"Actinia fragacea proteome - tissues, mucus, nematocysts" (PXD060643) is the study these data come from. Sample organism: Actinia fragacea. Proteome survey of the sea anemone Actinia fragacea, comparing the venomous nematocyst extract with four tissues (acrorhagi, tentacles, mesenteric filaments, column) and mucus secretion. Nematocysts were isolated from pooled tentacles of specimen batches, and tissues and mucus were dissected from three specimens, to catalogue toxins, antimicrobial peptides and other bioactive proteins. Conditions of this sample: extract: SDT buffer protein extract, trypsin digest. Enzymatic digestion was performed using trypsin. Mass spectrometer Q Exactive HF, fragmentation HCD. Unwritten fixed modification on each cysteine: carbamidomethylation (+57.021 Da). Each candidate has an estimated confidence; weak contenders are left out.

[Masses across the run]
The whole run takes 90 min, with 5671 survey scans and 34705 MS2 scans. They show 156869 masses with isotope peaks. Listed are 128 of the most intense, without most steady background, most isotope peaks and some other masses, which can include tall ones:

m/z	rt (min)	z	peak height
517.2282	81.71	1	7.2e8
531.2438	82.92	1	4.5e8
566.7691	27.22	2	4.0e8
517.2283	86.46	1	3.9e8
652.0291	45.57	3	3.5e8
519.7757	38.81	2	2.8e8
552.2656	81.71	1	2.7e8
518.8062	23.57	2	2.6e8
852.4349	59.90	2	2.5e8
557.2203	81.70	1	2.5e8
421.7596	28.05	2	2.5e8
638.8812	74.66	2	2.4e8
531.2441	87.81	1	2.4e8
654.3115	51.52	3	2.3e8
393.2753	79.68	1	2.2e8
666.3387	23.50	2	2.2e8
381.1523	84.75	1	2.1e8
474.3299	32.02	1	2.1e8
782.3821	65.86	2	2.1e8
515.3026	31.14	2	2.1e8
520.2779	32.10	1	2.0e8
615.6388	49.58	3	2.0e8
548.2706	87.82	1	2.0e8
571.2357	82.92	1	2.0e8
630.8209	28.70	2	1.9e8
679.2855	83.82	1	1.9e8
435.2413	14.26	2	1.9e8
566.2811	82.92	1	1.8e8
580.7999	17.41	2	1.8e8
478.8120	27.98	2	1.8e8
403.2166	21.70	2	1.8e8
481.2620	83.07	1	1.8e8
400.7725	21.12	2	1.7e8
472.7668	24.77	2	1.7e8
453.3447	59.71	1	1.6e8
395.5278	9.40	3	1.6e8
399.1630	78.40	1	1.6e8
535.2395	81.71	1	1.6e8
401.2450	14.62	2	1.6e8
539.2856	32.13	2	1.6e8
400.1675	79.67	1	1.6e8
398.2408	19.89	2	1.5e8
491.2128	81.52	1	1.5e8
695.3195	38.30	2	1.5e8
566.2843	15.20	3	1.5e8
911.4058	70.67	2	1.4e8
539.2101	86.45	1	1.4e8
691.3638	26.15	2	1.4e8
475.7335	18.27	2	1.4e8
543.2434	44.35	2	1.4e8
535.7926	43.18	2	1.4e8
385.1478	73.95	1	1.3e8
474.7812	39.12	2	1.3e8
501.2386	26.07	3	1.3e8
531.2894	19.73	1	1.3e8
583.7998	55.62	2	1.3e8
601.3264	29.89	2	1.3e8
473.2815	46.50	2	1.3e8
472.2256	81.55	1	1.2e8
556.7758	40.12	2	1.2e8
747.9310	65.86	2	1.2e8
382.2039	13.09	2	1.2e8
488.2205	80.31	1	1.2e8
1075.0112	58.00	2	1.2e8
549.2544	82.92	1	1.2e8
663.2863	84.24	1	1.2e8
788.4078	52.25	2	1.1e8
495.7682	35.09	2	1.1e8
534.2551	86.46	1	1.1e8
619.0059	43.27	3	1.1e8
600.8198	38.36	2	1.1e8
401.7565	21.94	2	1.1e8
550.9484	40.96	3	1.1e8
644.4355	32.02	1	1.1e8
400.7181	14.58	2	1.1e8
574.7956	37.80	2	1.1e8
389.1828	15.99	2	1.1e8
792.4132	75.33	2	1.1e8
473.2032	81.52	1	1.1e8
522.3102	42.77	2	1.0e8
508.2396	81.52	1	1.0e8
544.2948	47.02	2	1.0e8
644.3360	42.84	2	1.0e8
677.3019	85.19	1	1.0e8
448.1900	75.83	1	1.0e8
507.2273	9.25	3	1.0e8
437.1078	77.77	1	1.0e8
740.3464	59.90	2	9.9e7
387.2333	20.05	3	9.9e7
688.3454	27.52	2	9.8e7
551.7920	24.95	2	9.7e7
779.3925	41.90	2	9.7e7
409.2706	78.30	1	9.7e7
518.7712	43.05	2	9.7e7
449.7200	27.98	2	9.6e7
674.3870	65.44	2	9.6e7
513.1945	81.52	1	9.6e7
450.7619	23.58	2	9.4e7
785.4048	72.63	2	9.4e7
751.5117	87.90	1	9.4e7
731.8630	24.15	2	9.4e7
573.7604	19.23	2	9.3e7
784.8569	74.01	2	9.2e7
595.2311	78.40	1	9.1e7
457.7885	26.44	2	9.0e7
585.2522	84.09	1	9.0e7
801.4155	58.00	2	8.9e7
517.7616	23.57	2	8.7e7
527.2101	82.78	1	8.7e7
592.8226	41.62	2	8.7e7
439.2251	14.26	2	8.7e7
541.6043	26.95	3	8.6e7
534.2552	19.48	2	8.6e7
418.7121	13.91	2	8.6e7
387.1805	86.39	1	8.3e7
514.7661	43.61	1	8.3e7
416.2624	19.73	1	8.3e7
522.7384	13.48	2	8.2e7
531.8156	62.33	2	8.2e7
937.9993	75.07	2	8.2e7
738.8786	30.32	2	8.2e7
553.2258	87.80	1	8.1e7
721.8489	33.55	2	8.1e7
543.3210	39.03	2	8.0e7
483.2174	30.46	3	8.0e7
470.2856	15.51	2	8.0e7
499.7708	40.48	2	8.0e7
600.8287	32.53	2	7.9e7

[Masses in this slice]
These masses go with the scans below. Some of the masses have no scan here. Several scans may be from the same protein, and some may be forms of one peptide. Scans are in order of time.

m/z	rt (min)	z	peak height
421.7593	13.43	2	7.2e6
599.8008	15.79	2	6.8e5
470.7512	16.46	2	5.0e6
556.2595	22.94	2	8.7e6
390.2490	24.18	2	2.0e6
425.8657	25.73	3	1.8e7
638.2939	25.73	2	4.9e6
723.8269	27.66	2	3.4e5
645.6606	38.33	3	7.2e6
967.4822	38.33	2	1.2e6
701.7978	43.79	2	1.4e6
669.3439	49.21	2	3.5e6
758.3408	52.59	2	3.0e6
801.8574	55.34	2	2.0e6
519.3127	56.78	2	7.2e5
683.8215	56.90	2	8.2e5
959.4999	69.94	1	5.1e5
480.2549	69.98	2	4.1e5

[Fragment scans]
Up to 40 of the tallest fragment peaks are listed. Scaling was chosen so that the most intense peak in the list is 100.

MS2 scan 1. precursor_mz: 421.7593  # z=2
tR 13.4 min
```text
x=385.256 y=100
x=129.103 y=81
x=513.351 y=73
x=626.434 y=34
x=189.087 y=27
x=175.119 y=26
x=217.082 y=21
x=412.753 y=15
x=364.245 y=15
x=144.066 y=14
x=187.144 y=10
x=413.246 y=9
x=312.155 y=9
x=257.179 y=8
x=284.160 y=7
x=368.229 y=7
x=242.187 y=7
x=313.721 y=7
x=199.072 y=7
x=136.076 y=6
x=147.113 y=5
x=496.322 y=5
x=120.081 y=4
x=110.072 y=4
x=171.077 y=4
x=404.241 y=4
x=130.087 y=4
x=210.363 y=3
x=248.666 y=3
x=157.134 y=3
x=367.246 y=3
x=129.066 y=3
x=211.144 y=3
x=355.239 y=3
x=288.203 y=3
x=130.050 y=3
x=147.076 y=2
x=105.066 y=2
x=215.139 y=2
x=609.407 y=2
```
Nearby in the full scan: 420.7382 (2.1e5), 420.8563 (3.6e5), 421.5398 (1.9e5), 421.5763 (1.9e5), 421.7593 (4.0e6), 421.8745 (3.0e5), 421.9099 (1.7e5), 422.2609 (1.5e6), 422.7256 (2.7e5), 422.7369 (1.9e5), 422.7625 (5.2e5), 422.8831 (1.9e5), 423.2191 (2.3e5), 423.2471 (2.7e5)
Peak labels: 175.12: y1, 187.14: int(TI-CO), 189.09: a2, 199.07: b2-H2O, 211.14: int(PI), 215.14: int(TI), 217.08: b2, 242.19: int(IK), 248.67: y4-NH3 2+, 257.18: y4 2+, 288.20: y2, 312.16: b3-H2O, 313.72: y5 2+, 355.24: y6-H2O 2+, 364.25: y6 2+, 367.25: y3-H2O, 368.23: y3-NH3, 385.26: y3, 412.75: parent-H2O 2+, 413.25: parent-NH3 2+, 496.32: y4-NH3, 513.35: y4, 609.41: y5-NH3, 626.43: y5
Peptide call: DTIKPIR
Confidence: very high
From: Metalloendopeptidase (LOC116303691, A0A6P8IRY5, Actinia tenebrosa)

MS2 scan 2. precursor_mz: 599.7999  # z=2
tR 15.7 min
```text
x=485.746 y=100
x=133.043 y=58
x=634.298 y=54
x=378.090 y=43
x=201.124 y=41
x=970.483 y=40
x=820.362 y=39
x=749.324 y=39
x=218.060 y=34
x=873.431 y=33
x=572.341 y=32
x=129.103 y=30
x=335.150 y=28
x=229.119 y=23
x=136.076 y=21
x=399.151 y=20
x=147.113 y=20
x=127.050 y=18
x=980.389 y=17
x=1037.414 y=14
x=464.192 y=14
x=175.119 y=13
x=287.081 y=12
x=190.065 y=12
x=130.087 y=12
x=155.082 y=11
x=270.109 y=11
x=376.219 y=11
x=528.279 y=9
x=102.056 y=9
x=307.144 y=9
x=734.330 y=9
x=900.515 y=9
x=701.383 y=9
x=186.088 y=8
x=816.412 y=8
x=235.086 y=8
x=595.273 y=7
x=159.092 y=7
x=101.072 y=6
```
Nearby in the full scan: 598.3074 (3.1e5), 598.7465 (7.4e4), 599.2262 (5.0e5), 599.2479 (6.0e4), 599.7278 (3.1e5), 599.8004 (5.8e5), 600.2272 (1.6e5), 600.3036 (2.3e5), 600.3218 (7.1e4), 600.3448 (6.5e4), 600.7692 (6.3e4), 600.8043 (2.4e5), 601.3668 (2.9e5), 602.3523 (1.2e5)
Peak labels: 101.07: Imm-Q, 102.06: Imm-E, 129.10: y1-H2O, 130.09: y1-NH3, 147.11: y1, 201.12: a2, 229.12: b2, 270.11: int(PGD), 376.22: y3, 399.15: int(EPGD), 485.75: y9 2+, 572.34: y5, 595.27: int(PGDEPV), 701.38: y6, 816.41: y7, 873.43: y8, 970.48: y9
Peptide call: VEPGDEPVTQK
Confidence: very high
From: AP-3 complex subunit delta (LOC116301682, A0A6P8IID1, Actinia tenebrosa)

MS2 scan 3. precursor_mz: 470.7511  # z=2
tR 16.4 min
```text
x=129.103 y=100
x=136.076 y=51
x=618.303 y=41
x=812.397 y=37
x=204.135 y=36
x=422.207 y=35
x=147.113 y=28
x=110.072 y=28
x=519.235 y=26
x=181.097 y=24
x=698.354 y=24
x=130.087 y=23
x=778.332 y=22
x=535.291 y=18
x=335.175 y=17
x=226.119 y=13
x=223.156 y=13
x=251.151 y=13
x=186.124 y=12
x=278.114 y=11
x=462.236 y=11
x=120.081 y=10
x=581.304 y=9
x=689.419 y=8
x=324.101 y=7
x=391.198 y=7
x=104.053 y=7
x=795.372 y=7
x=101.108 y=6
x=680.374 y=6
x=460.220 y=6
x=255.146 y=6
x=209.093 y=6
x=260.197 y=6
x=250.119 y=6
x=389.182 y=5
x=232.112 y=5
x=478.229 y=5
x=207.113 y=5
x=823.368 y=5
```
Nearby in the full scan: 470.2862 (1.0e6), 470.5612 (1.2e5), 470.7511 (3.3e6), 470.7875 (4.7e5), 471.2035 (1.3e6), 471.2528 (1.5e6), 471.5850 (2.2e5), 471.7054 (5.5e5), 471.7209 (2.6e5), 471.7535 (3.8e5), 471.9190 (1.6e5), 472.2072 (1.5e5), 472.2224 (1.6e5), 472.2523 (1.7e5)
Peak labels: 101.11: a1, 104.05: Imm-M, 129.10: y1-H2O, 130.09: y1-NH3, 136.08: Imm-Y, 147.11: y1, 186.12: y2-H2O, 204.14: y2, 226.12: b2-NH3, 250.12: int(NY-CO), 278.11: int(NY), 335.18: y3, 389.18: b3-NH3, 391.20: int(NYL), 422.21: y4, 462.24: parent-NH3 2+, 478.23: int(NYLS), 535.29: y5, 698.35: y6, 795.37: y7-NH3, 812.40: y7
Peptide call: KNYLSMGK
Confidence: very high
From: Metalloendopeptidase (LOC116303691, A0A6P8IRY5, Actinia tenebrosa)

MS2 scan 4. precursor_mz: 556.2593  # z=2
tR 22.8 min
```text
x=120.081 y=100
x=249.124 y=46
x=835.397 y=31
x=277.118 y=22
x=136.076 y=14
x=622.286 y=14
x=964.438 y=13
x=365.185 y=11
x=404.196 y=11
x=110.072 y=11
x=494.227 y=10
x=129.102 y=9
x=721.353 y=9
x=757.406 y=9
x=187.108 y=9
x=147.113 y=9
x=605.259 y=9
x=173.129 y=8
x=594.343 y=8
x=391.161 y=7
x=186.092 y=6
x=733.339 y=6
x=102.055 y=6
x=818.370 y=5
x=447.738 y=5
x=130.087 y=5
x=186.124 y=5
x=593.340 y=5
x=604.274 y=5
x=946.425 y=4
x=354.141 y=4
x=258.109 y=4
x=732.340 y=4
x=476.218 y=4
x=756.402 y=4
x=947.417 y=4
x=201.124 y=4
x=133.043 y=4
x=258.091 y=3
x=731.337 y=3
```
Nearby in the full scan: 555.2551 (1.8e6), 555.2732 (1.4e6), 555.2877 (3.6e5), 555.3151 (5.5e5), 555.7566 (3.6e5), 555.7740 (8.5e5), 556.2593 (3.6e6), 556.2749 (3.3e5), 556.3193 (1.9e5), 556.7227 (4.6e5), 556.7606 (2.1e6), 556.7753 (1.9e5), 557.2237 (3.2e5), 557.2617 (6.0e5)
Peak labels: 102.06: Imm-E, 120.08: Imm-F, 129.10: y1-H2O, 130.09: y1-NH3, 147.11: y1, 249.12: a2, 258.11: int(QE), 277.12: b2, 365.19: y3, 391.16: b3, 476.22: y4-H2O, 494.23: y4, 604.27: y5-H2O, 605.26: y5-NH3, 622.29: y5, 721.35: y6, 818.37: y7-NH3, 835.40: y7, 946.43: y8-H2O, 947.42: y8-NH3, 964.44: y8
Peptide call: FENVQESMK
Confidence: very high
From: Metalloendopeptidase (LOC116303691, A0A6P8IRY5, Actinia tenebrosa)

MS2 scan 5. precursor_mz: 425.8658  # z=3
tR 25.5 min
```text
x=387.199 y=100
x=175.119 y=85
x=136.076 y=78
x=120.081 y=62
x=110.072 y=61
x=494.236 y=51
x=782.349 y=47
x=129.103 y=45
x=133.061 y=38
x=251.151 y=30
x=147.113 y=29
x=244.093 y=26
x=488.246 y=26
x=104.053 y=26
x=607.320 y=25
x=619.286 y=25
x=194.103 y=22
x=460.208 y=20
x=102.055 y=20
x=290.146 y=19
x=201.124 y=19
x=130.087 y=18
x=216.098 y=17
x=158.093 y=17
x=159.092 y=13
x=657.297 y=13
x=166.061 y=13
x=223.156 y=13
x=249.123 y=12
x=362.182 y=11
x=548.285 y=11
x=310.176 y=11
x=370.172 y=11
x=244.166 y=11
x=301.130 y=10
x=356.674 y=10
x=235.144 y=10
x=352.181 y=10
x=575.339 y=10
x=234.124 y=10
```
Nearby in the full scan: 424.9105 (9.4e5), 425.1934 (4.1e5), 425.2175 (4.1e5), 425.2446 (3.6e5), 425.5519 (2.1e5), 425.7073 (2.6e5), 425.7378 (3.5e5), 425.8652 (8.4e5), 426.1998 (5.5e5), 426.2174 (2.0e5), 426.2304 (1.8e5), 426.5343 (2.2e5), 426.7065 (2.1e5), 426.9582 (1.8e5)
Peak labels: 104.05: Imm-M, 110.07: Imm-H, 136.08: Imm-Y, 158.09: y1-NH3, 175.12: y1, 194.10: y3 2+, 216.10: a2, 223.16: int(LH-CO), 244.09: b2, 251.15: int(LH), 290.15: y2, 301.13: int(HY), 370.17: y3-NH3, 387.20: y3, 460.21: y7 2+, 488.25: y4, 494.24: b4, 619.29: y5, 657.30: b5, 782.35: y6
Peptide call: DQLHYMTPDR
Confidence: very high
From: Metalloendopeptidase (LOC116303691, A0A6P8IRY5, Actinia tenebrosa)

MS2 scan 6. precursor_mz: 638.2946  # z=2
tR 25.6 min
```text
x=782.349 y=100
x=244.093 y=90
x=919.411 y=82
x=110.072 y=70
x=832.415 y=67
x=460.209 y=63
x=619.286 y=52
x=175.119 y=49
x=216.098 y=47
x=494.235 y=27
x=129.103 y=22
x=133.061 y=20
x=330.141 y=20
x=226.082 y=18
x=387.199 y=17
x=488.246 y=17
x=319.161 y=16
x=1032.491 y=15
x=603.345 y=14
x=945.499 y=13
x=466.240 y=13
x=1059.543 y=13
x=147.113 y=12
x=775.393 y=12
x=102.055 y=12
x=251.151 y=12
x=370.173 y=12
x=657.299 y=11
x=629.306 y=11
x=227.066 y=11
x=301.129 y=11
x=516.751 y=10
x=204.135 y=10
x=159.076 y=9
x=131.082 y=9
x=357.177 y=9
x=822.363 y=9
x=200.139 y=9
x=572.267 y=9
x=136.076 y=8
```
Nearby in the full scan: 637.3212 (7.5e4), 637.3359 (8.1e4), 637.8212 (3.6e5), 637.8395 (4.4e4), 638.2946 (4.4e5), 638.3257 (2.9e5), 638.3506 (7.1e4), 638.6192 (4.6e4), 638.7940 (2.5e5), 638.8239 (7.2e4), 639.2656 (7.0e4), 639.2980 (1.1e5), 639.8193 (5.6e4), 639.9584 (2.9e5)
Same neutral mass as scan 5, in a different charge state and at about the same time. Recurring here: that scan's b4, b5, y1, y3, y4, y5, y6 and y7 2+.
Peak labels: 110.07: Imm-H, 136.08: Imm-Y, 175.12: y1, 216.10: a2, 226.08: b2-H2O, 227.07: b2-NH3, 244.09: b2, 251.15: int(LH), 301.13: int(HY), 357.18: b3, 370.17: y3-NH3, 387.20: y3, 460.21: y7 2+, 466.24: a4, 488.25: y4, 494.24: b4, 516.75: y8 2+, 572.27: y9-NH3 2+, 619.29: y5, 629.31: a5, 657.30: b5, 782.35: y6, 919.41: y7, 1032.49: y8
Peptide call: DQLHYMTPDR
Confidence: very high
From: Metalloendopeptidase (LOC116303691, A0A6P8IRY5, Actinia tenebrosa)
Looks chimeric with: TNNLGGDVTVER/2 at m/z 637.82, with 330.14: b3, 603.35: y5, 775.39: y7, 832.42: y8, 945.50: y9, 1059.54: y10

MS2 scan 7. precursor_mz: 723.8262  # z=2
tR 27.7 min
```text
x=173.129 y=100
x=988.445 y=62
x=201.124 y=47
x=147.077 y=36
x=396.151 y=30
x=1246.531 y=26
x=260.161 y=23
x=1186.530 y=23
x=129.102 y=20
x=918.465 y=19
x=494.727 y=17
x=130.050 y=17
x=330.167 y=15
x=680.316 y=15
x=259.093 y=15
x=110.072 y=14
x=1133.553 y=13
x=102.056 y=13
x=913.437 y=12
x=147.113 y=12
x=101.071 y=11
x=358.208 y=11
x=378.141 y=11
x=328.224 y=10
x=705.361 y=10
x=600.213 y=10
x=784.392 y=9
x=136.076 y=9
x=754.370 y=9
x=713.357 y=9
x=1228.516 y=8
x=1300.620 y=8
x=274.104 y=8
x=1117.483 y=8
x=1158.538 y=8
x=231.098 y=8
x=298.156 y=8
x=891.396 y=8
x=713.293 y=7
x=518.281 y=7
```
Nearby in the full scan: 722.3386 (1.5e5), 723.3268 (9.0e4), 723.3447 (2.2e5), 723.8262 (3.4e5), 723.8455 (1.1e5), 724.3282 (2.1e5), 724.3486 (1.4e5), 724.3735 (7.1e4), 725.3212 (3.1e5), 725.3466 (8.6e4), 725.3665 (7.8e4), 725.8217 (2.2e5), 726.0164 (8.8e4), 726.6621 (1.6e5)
Peak labels: 102.06: Imm-E, 129.10: y1-H2O, 147.11: y1, 173.13: a2, 201.12: b2, 231.10: int(EE-CO), 259.09: int(EE), 330.17: b3, 494.73: y8 2+, 518.28: y4, 600.21: int(PDEEE), 713.29: int(PDEEEL), 891.40: y7, 988.45: y8, 1117.48: y9, 1228.52: y10-H2O, 1246.53: y10
Peptide call: TVEEPDEEELEK
Confidence: very high
From: AP-3 complex subunit delta (LOC116301682, A0A6P8IID1, Actinia tenebrosa)

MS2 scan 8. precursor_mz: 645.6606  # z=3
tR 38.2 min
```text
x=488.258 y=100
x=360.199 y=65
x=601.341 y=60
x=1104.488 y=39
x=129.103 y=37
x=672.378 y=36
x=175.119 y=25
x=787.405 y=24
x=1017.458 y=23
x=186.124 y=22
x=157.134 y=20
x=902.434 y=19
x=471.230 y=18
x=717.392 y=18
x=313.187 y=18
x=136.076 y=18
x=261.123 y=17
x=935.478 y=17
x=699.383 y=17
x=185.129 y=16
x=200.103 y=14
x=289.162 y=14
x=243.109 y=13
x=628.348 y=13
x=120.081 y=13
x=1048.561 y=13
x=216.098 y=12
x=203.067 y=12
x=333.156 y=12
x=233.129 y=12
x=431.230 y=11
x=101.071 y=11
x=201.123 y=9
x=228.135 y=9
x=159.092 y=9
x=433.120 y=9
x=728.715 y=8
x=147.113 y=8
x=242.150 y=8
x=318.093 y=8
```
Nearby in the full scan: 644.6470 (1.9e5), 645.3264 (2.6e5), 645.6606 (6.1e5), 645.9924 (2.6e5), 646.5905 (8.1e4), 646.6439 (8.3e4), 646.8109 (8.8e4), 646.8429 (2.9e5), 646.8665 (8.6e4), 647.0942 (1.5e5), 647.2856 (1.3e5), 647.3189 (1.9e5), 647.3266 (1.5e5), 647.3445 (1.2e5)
Peak labels: 101.07: Imm-Q, 136.08: Imm-Y, 157.13: int(AL-CO), 175.12: y1, 185.13: int(AL), 186.12: b2, 200.10: int(QA), 201.12: int(LS), 203.07: int(SD), 233.13: int(PY-CO), 242.15: int(LQ), 261.12: int(PY), 289.16: y2, 313.19: int(ALQ), 318.09: int(SDD), 360.20: y3, 431.23: int(PYVA), 433.12: int(SDDD), 471.23: y4-NH3, 488.26: y4, 601.34: y5, 628.35: b6-H2O, 672.38: y6, 699.38: b7-H2O, 717.39: b7, 787.41: y7, 902.43: y8, 1017.46: y9, 1104.49: y10
Peptide call: GKTPYVALSDDDALQANR via the M+1 peak
Confidence: very high
From: Metalloendopeptidase (LOC116303691, A0A6P8IRY5, Actinia tenebrosa)

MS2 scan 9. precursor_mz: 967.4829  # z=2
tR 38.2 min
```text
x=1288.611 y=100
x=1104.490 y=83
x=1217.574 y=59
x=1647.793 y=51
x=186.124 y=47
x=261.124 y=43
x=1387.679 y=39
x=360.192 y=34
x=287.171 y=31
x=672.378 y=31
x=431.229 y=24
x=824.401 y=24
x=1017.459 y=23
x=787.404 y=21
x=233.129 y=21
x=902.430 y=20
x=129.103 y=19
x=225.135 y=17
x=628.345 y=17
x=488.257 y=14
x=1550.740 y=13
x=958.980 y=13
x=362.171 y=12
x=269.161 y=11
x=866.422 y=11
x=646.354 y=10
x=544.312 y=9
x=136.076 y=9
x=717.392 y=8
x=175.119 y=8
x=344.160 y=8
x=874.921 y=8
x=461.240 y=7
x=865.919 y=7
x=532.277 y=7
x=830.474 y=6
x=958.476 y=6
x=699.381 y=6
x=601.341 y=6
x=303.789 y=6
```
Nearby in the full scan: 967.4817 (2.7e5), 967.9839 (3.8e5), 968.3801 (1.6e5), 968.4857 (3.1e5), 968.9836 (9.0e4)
Peak labels: 136.08: Imm-Y, 175.12: y1, 186.12: b2, 233.13: int(PY-CO), 261.12: int(PY), 269.16: b3-H2O, 287.17: b3, 344.16: int(TPY-H2O), 360.19: int(PYV), 362.17: int(TPY), 431.23: int(PYVA), 461.24: int(TPYV), 488.26: y4, 544.31: int(PYVAL), 601.34: y5, 628.35: b6-H2O, 646.35: b6, 672.38: y6, 699.38: b7-H2O, 717.39: b7, 787.40: y7, 824.40: y15 2+, 830.47: b8, 865.92: y16-H2O 2+, 866.42: y16-H2O 2+ iso1, 874.92: y16 2+, 902.43: y8, 958.48: parent-H2O 2+, 958.98: parent-H2O 2+ iso1, 1017.46: y9, 1104.49: y10, 1217.57: y11, 1288.61: y12, 1387.68: y13, 1550.74: y14, 1647.79: y15
Peptide call: GKTPYVALSDDDALQANR
Confidence: very high
From: Metalloendopeptidase (LOC116303691, A0A6P8IRY5, Actinia tenebrosa)

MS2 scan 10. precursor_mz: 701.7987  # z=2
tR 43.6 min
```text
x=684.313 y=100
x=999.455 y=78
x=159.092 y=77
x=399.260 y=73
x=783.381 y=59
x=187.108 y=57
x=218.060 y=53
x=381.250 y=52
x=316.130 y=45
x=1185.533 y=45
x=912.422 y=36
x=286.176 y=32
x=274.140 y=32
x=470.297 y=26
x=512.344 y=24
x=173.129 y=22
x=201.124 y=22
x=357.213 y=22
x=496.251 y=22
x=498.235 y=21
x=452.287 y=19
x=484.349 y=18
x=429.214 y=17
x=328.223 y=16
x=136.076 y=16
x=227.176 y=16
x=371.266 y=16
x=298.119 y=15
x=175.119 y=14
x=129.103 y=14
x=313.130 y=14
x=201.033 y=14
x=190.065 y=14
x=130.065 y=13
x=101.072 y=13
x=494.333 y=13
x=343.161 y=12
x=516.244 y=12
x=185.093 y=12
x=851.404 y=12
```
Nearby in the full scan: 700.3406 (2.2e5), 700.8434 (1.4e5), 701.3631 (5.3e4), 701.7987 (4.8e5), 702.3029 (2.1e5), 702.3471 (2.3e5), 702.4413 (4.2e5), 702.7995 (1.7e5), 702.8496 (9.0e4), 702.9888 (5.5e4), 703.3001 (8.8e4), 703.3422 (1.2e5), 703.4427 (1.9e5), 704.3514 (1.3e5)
Peak labels: 136.08: Imm-Y, 159.09: Imm-W, 175.12: y1, 190.07: a2, 218.06: b2, 496.25: y4, 684.31: y6, 783.38: y7, 912.42: y8, 999.46: y9, 1185.53: y10
Peptide call: GCWSEVGMTYGR
Confidence: very high
From: Metalloendopeptidase (LOC116303691, A0A6P8IRY5, Actinia tenebrosa)

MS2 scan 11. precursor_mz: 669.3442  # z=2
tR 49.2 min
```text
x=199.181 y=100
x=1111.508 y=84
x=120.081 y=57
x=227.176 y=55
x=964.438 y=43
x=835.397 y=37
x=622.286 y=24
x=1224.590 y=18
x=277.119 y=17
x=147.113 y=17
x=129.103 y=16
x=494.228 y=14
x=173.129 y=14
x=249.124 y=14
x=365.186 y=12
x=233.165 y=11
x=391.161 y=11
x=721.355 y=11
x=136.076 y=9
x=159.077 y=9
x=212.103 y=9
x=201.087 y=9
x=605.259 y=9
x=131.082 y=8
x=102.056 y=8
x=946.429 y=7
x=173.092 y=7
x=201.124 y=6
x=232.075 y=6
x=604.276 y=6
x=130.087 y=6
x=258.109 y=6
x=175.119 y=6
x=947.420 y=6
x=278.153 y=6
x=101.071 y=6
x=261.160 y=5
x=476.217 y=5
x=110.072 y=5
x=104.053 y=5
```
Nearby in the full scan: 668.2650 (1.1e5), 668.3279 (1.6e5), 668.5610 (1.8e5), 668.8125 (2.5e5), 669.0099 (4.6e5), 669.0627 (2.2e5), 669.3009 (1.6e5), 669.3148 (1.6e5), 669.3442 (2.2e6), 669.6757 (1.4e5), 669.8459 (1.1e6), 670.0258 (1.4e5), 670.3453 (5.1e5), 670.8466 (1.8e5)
Compared with scan 4, the neutral mass is about 226.17 Da heavier. Recurring here: that scan's y1, y3, y4, y5, y6, y7 and y8.
Peak labels: 101.07: Imm-Q, 102.06: Imm-E, 104.05: Imm-M, 120.08: Imm-F, 129.10: y1-H2O, 130.09: y1-NH3, 147.11: y1, 199.18: a2, 227.18: b2, 233.17: int(LF-CO), 249.12: int(FE-CO), 258.11: int(QE), 261.16: int(LF), 277.12: int(FE), 278.15: y2, 365.19: y3, 391.16: int(FEN), 476.22: y4-H2O, 494.23: y4, 604.28: y5-H2O, 605.26: y5-NH3, 622.29: y5, 721.36: y6, 835.40: y7, 946.43: y8-H2O, 947.42: y8-NH3, 964.44: y8, 1111.51: y9, 1224.59: y10
Peptide call: ILFENVQESMK
Confidence: very high
From: Metalloendopeptidase (LOC116303691, A0A6P8IRY5, Actinia tenebrosa)

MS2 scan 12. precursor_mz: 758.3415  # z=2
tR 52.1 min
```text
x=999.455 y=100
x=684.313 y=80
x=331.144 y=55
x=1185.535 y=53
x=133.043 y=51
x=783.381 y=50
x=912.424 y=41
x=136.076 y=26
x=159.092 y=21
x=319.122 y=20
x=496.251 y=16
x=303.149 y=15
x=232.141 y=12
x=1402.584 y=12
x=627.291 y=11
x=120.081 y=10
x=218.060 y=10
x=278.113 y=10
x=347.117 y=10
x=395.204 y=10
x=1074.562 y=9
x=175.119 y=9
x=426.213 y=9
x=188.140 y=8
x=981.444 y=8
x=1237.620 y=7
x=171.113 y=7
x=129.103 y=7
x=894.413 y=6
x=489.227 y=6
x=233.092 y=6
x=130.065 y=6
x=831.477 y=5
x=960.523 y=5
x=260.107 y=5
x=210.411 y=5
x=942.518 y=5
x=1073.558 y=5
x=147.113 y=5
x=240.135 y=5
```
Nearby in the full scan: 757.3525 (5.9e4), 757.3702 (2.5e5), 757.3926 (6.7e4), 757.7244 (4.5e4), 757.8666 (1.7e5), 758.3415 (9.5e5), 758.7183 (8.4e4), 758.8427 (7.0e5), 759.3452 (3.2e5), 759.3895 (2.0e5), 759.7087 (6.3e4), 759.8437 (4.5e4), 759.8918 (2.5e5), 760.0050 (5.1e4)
Against scan 10, the neutral mass is about 113.09 Da heavier. The peaks in common include scan 10's y1, y4, y6, y7, y8, y9 and y10. Moved by the same mass: that scan's b2 to 331.14 (b3 here).
Peak labels: 133.04: Imm-C(cam), 136.08: Imm-Y, 159.09: Imm-W, 171.11: b2, 175.12: y1, 218.06: int(GC), 232.14: y2, 303.15: a3, 319.12: int(CW-CO), 331.14: b3, 347.12: int(CW), 395.20: y3, 496.25: y4, 627.29: y5, 684.31: y6, 783.38: y7, 894.41: y8-H2O, 912.42: y8, 981.44: y9-H2O, 999.46: y9, 1185.54: y10, 1402.58: y12
Peptide call: LGCWSEVGMTYGR
Confidence: very high
From: Metalloendopeptidase (LOC116303691, A0A6P8IRY5, Actinia tenebrosa)

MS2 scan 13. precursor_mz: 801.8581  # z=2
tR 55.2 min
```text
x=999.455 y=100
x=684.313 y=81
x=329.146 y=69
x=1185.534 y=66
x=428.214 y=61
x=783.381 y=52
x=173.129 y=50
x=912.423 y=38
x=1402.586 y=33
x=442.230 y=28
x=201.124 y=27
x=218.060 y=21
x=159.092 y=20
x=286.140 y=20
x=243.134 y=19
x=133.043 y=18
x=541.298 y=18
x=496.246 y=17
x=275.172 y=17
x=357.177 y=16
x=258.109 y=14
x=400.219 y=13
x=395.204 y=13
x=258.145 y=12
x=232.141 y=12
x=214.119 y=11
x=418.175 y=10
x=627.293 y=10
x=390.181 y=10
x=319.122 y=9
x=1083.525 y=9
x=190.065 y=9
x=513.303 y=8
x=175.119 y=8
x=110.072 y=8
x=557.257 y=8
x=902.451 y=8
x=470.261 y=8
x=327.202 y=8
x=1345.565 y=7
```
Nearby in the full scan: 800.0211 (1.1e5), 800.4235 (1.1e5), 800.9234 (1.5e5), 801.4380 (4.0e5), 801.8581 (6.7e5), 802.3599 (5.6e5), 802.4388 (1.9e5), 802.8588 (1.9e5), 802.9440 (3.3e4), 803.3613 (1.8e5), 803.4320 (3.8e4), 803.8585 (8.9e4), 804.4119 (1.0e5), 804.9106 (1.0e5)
Relative to scan 12, this peptide measures about 87.03 Da heavier. Recurring here: that scan's y4, y5, y6, y7, y8, y9, y10 and y12. Moved by the same mass: that scan's b2 to 258.15 (b3 here), b3 to 418.18 (b4 here).
Peak labels: 133.04: Imm-C(cam), 159.09: Imm-W, 173.13: a2, 175.12: y1, 190.07: int(GC-CO), 201.12: b2, 218.06: int(GC), 232.14: y2, 258.15: b3, 286.14: int(EVG), 390.18: a4, 395.20: y3, 418.18: b4, 496.25: y4, 627.29: y5, 684.31: y6, 783.38: y7, 912.42: y8, 999.46: y9, 1185.53: y10, 1345.57: y11, 1402.59: y12
Peptide call: SLGCWSEVGMTYGR
Confidence: very high
From: Metalloendopeptidase (LOC116303691, A0A6P8IRY5, Actinia tenebrosa)

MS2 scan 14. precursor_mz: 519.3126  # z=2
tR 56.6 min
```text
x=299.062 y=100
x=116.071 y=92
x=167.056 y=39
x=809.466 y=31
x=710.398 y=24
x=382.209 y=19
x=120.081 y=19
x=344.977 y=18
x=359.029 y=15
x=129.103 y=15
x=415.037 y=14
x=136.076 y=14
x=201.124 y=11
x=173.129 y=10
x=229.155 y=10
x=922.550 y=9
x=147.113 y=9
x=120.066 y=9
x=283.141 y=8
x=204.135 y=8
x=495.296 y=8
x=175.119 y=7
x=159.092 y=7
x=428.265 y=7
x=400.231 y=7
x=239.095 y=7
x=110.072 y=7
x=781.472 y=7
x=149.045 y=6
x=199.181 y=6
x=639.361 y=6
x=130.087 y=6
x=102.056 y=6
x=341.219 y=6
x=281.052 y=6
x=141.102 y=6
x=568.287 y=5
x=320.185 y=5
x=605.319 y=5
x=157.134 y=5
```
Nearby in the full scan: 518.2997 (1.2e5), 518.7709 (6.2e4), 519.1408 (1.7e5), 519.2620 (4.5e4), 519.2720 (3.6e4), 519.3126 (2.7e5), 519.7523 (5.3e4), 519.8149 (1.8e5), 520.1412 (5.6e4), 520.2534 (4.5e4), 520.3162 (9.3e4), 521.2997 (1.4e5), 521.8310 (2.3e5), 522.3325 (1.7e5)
Peak labels: 116.07: y1, 159.09: Imm-W, 229.16: y2, 283.14: int(PNA), 320.19: b5 2+, 382.21: int(PNAV), 428.27: b3, 495.30: int(PNAVI), 639.36: b5, 710.40: b6, 781.47: a7, 809.47: b7, 922.55: b8
Peptide call: KLWPNAVIP
Confidence: very high
From: Metalloendopeptidase (LOC116303691, A0A6P8IRY5, Actinia tenebrosa)

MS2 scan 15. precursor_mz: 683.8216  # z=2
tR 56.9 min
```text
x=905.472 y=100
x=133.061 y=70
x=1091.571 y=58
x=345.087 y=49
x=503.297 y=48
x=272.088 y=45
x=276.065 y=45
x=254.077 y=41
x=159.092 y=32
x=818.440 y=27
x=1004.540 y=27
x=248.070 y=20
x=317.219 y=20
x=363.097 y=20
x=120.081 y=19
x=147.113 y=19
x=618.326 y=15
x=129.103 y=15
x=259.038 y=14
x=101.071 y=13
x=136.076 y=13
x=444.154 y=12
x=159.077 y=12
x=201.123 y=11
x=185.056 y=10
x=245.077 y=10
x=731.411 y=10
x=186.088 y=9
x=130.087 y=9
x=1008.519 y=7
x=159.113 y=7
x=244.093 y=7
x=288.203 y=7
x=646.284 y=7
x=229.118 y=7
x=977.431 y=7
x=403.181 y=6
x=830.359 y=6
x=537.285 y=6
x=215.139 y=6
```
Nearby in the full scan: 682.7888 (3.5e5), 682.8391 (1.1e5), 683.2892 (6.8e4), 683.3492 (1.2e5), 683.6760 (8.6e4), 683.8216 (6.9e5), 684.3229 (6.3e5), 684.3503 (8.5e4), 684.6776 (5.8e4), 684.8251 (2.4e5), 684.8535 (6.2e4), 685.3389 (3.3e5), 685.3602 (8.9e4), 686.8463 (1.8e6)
Peak labels: 129.10: y1-H2O, 130.09: y1-NH3, 147.11: y1, 159.09: Imm-W, 201.12: int(SL), 229.12: int(LD), 248.07: a2, 276.07: b2, 317.22: y3, 345.09: b3-H2O, 363.10: b3, 403.18: int(SSLD), 444.15: b4-H2O, 503.30: y4, 537.29: y10-H2O 2+, 618.33: y5, 731.41: y6, 818.44: y7, 905.47: y8, 1004.54: y9, 1091.57: y10
Peptide call: DCSVSSLDWGIK
Confidence: very high
From: Metalloendopeptidase (LOC116303691, A0A6P8IRY5, Actinia tenebrosa)

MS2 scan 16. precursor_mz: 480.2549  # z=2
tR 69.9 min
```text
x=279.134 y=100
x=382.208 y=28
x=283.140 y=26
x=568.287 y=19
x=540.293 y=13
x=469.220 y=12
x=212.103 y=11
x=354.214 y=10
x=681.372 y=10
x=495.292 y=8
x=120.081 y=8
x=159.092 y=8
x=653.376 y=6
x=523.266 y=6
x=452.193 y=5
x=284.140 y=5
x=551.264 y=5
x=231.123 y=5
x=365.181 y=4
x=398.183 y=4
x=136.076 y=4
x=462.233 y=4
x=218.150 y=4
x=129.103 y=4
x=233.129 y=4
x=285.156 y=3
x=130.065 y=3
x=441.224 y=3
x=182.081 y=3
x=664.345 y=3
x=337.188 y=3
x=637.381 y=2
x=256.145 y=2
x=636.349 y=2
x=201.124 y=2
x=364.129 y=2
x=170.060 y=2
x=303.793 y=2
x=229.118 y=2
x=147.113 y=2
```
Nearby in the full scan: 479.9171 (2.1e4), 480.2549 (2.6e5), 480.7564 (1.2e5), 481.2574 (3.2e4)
Peak labels: 136.08: Imm-Y, 159.09: Imm-W, 182.08: y1, 212.10: int(PN), 256.15: a2, 279.13: y2, 283.14: int(PNA), 284.14: b2, 285.16: int(NAV), 382.21: int(PNAV), 398.18: b3, 441.22: a4, 452.19: b4-NH3, 469.22: b4, 495.29: int(PNAVI), 540.29: a5, 551.26: b5-NH3, 568.29: b5, 653.38: a6, 664.35: b6-NH3, 681.37: b6
Peptide call: WPNAVIPY
Confidence: very high
From: Metalloendopeptidase (LOC116303691, A0A6P8IRY5, Actinia tenebrosa)

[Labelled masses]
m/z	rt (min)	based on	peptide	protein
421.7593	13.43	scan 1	DTIKPIR	Metalloendopeptidase (A0A6P8IRY5)
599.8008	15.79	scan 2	VEPGDEPVTQK	AP-3 complex subunit delta (A0A6P8IID1)
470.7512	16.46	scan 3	KNYLSMGK	Metalloendopeptidase (A0A6P8IRY5)
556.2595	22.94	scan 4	FENVQESMK	Metalloendopeptidase (A0A6P8IRY5)
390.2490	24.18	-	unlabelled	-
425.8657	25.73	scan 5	DQLHYMTPDR	Metalloendopeptidase (A0A6P8IRY5)
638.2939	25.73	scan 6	DQLHYMTPDR	Metalloendopeptidase (A0A6P8IRY5)
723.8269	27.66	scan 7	TVEEPDEEELEK	AP-3 complex subunit delta (A0A6P8IID1)
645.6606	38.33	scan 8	GKTPYVALSDDDALQANR via the M+1 peak	Metalloendopeptidase (A0A6P8IRY5)
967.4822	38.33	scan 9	GKTPYVALSDDDALQANR	Metalloendopeptidase (A0A6P8IRY5)
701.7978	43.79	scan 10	GCWSEVGMTYGR	Metalloendopeptidase (A0A6P8IRY5)
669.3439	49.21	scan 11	ILFENVQESMK	Metalloendopeptidase (A0A6P8IRY5)
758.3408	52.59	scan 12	LGCWSEVGMTYGR	Metalloendopeptidase (A0A6P8IRY5)
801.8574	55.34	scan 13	SLGCWSEVGMTYGR	Metalloendopeptidase (A0A6P8IRY5)
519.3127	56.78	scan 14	KLWPNAVIP	Metalloendopeptidase (A0A6P8IRY5)
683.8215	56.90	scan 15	DCSVSSLDWGIK	Metalloendopeptidase (A0A6P8IRY5)
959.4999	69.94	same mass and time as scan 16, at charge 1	WPNAVIPY	Metalloendopeptidase (A0A6P8IRY5)
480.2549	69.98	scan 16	WPNAVIPY	Metalloendopeptidase (A0A6P8IRY5)

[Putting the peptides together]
- Scans 1, 3, 4, 5, 6, 8, 9, 10, 11, 12, 13, 14, 15 and 16: 12 peptides of Metalloendopeptidase (LOC116303691, A0A6P8IRY5, Actinia tenebrosa). These scans cover residues 27-36, 73-82, 85-96, 128-149, 182-192, 230-236 and 240-257 of its 590 residues.
- Scans 2 and 7: 2 peptides of AP-3 complex subunit delta (LOC116301682, A0A6P8IID1, Actinia tenebrosa). These scans cover residues 638-649 and 886-896 of its 1244 residues.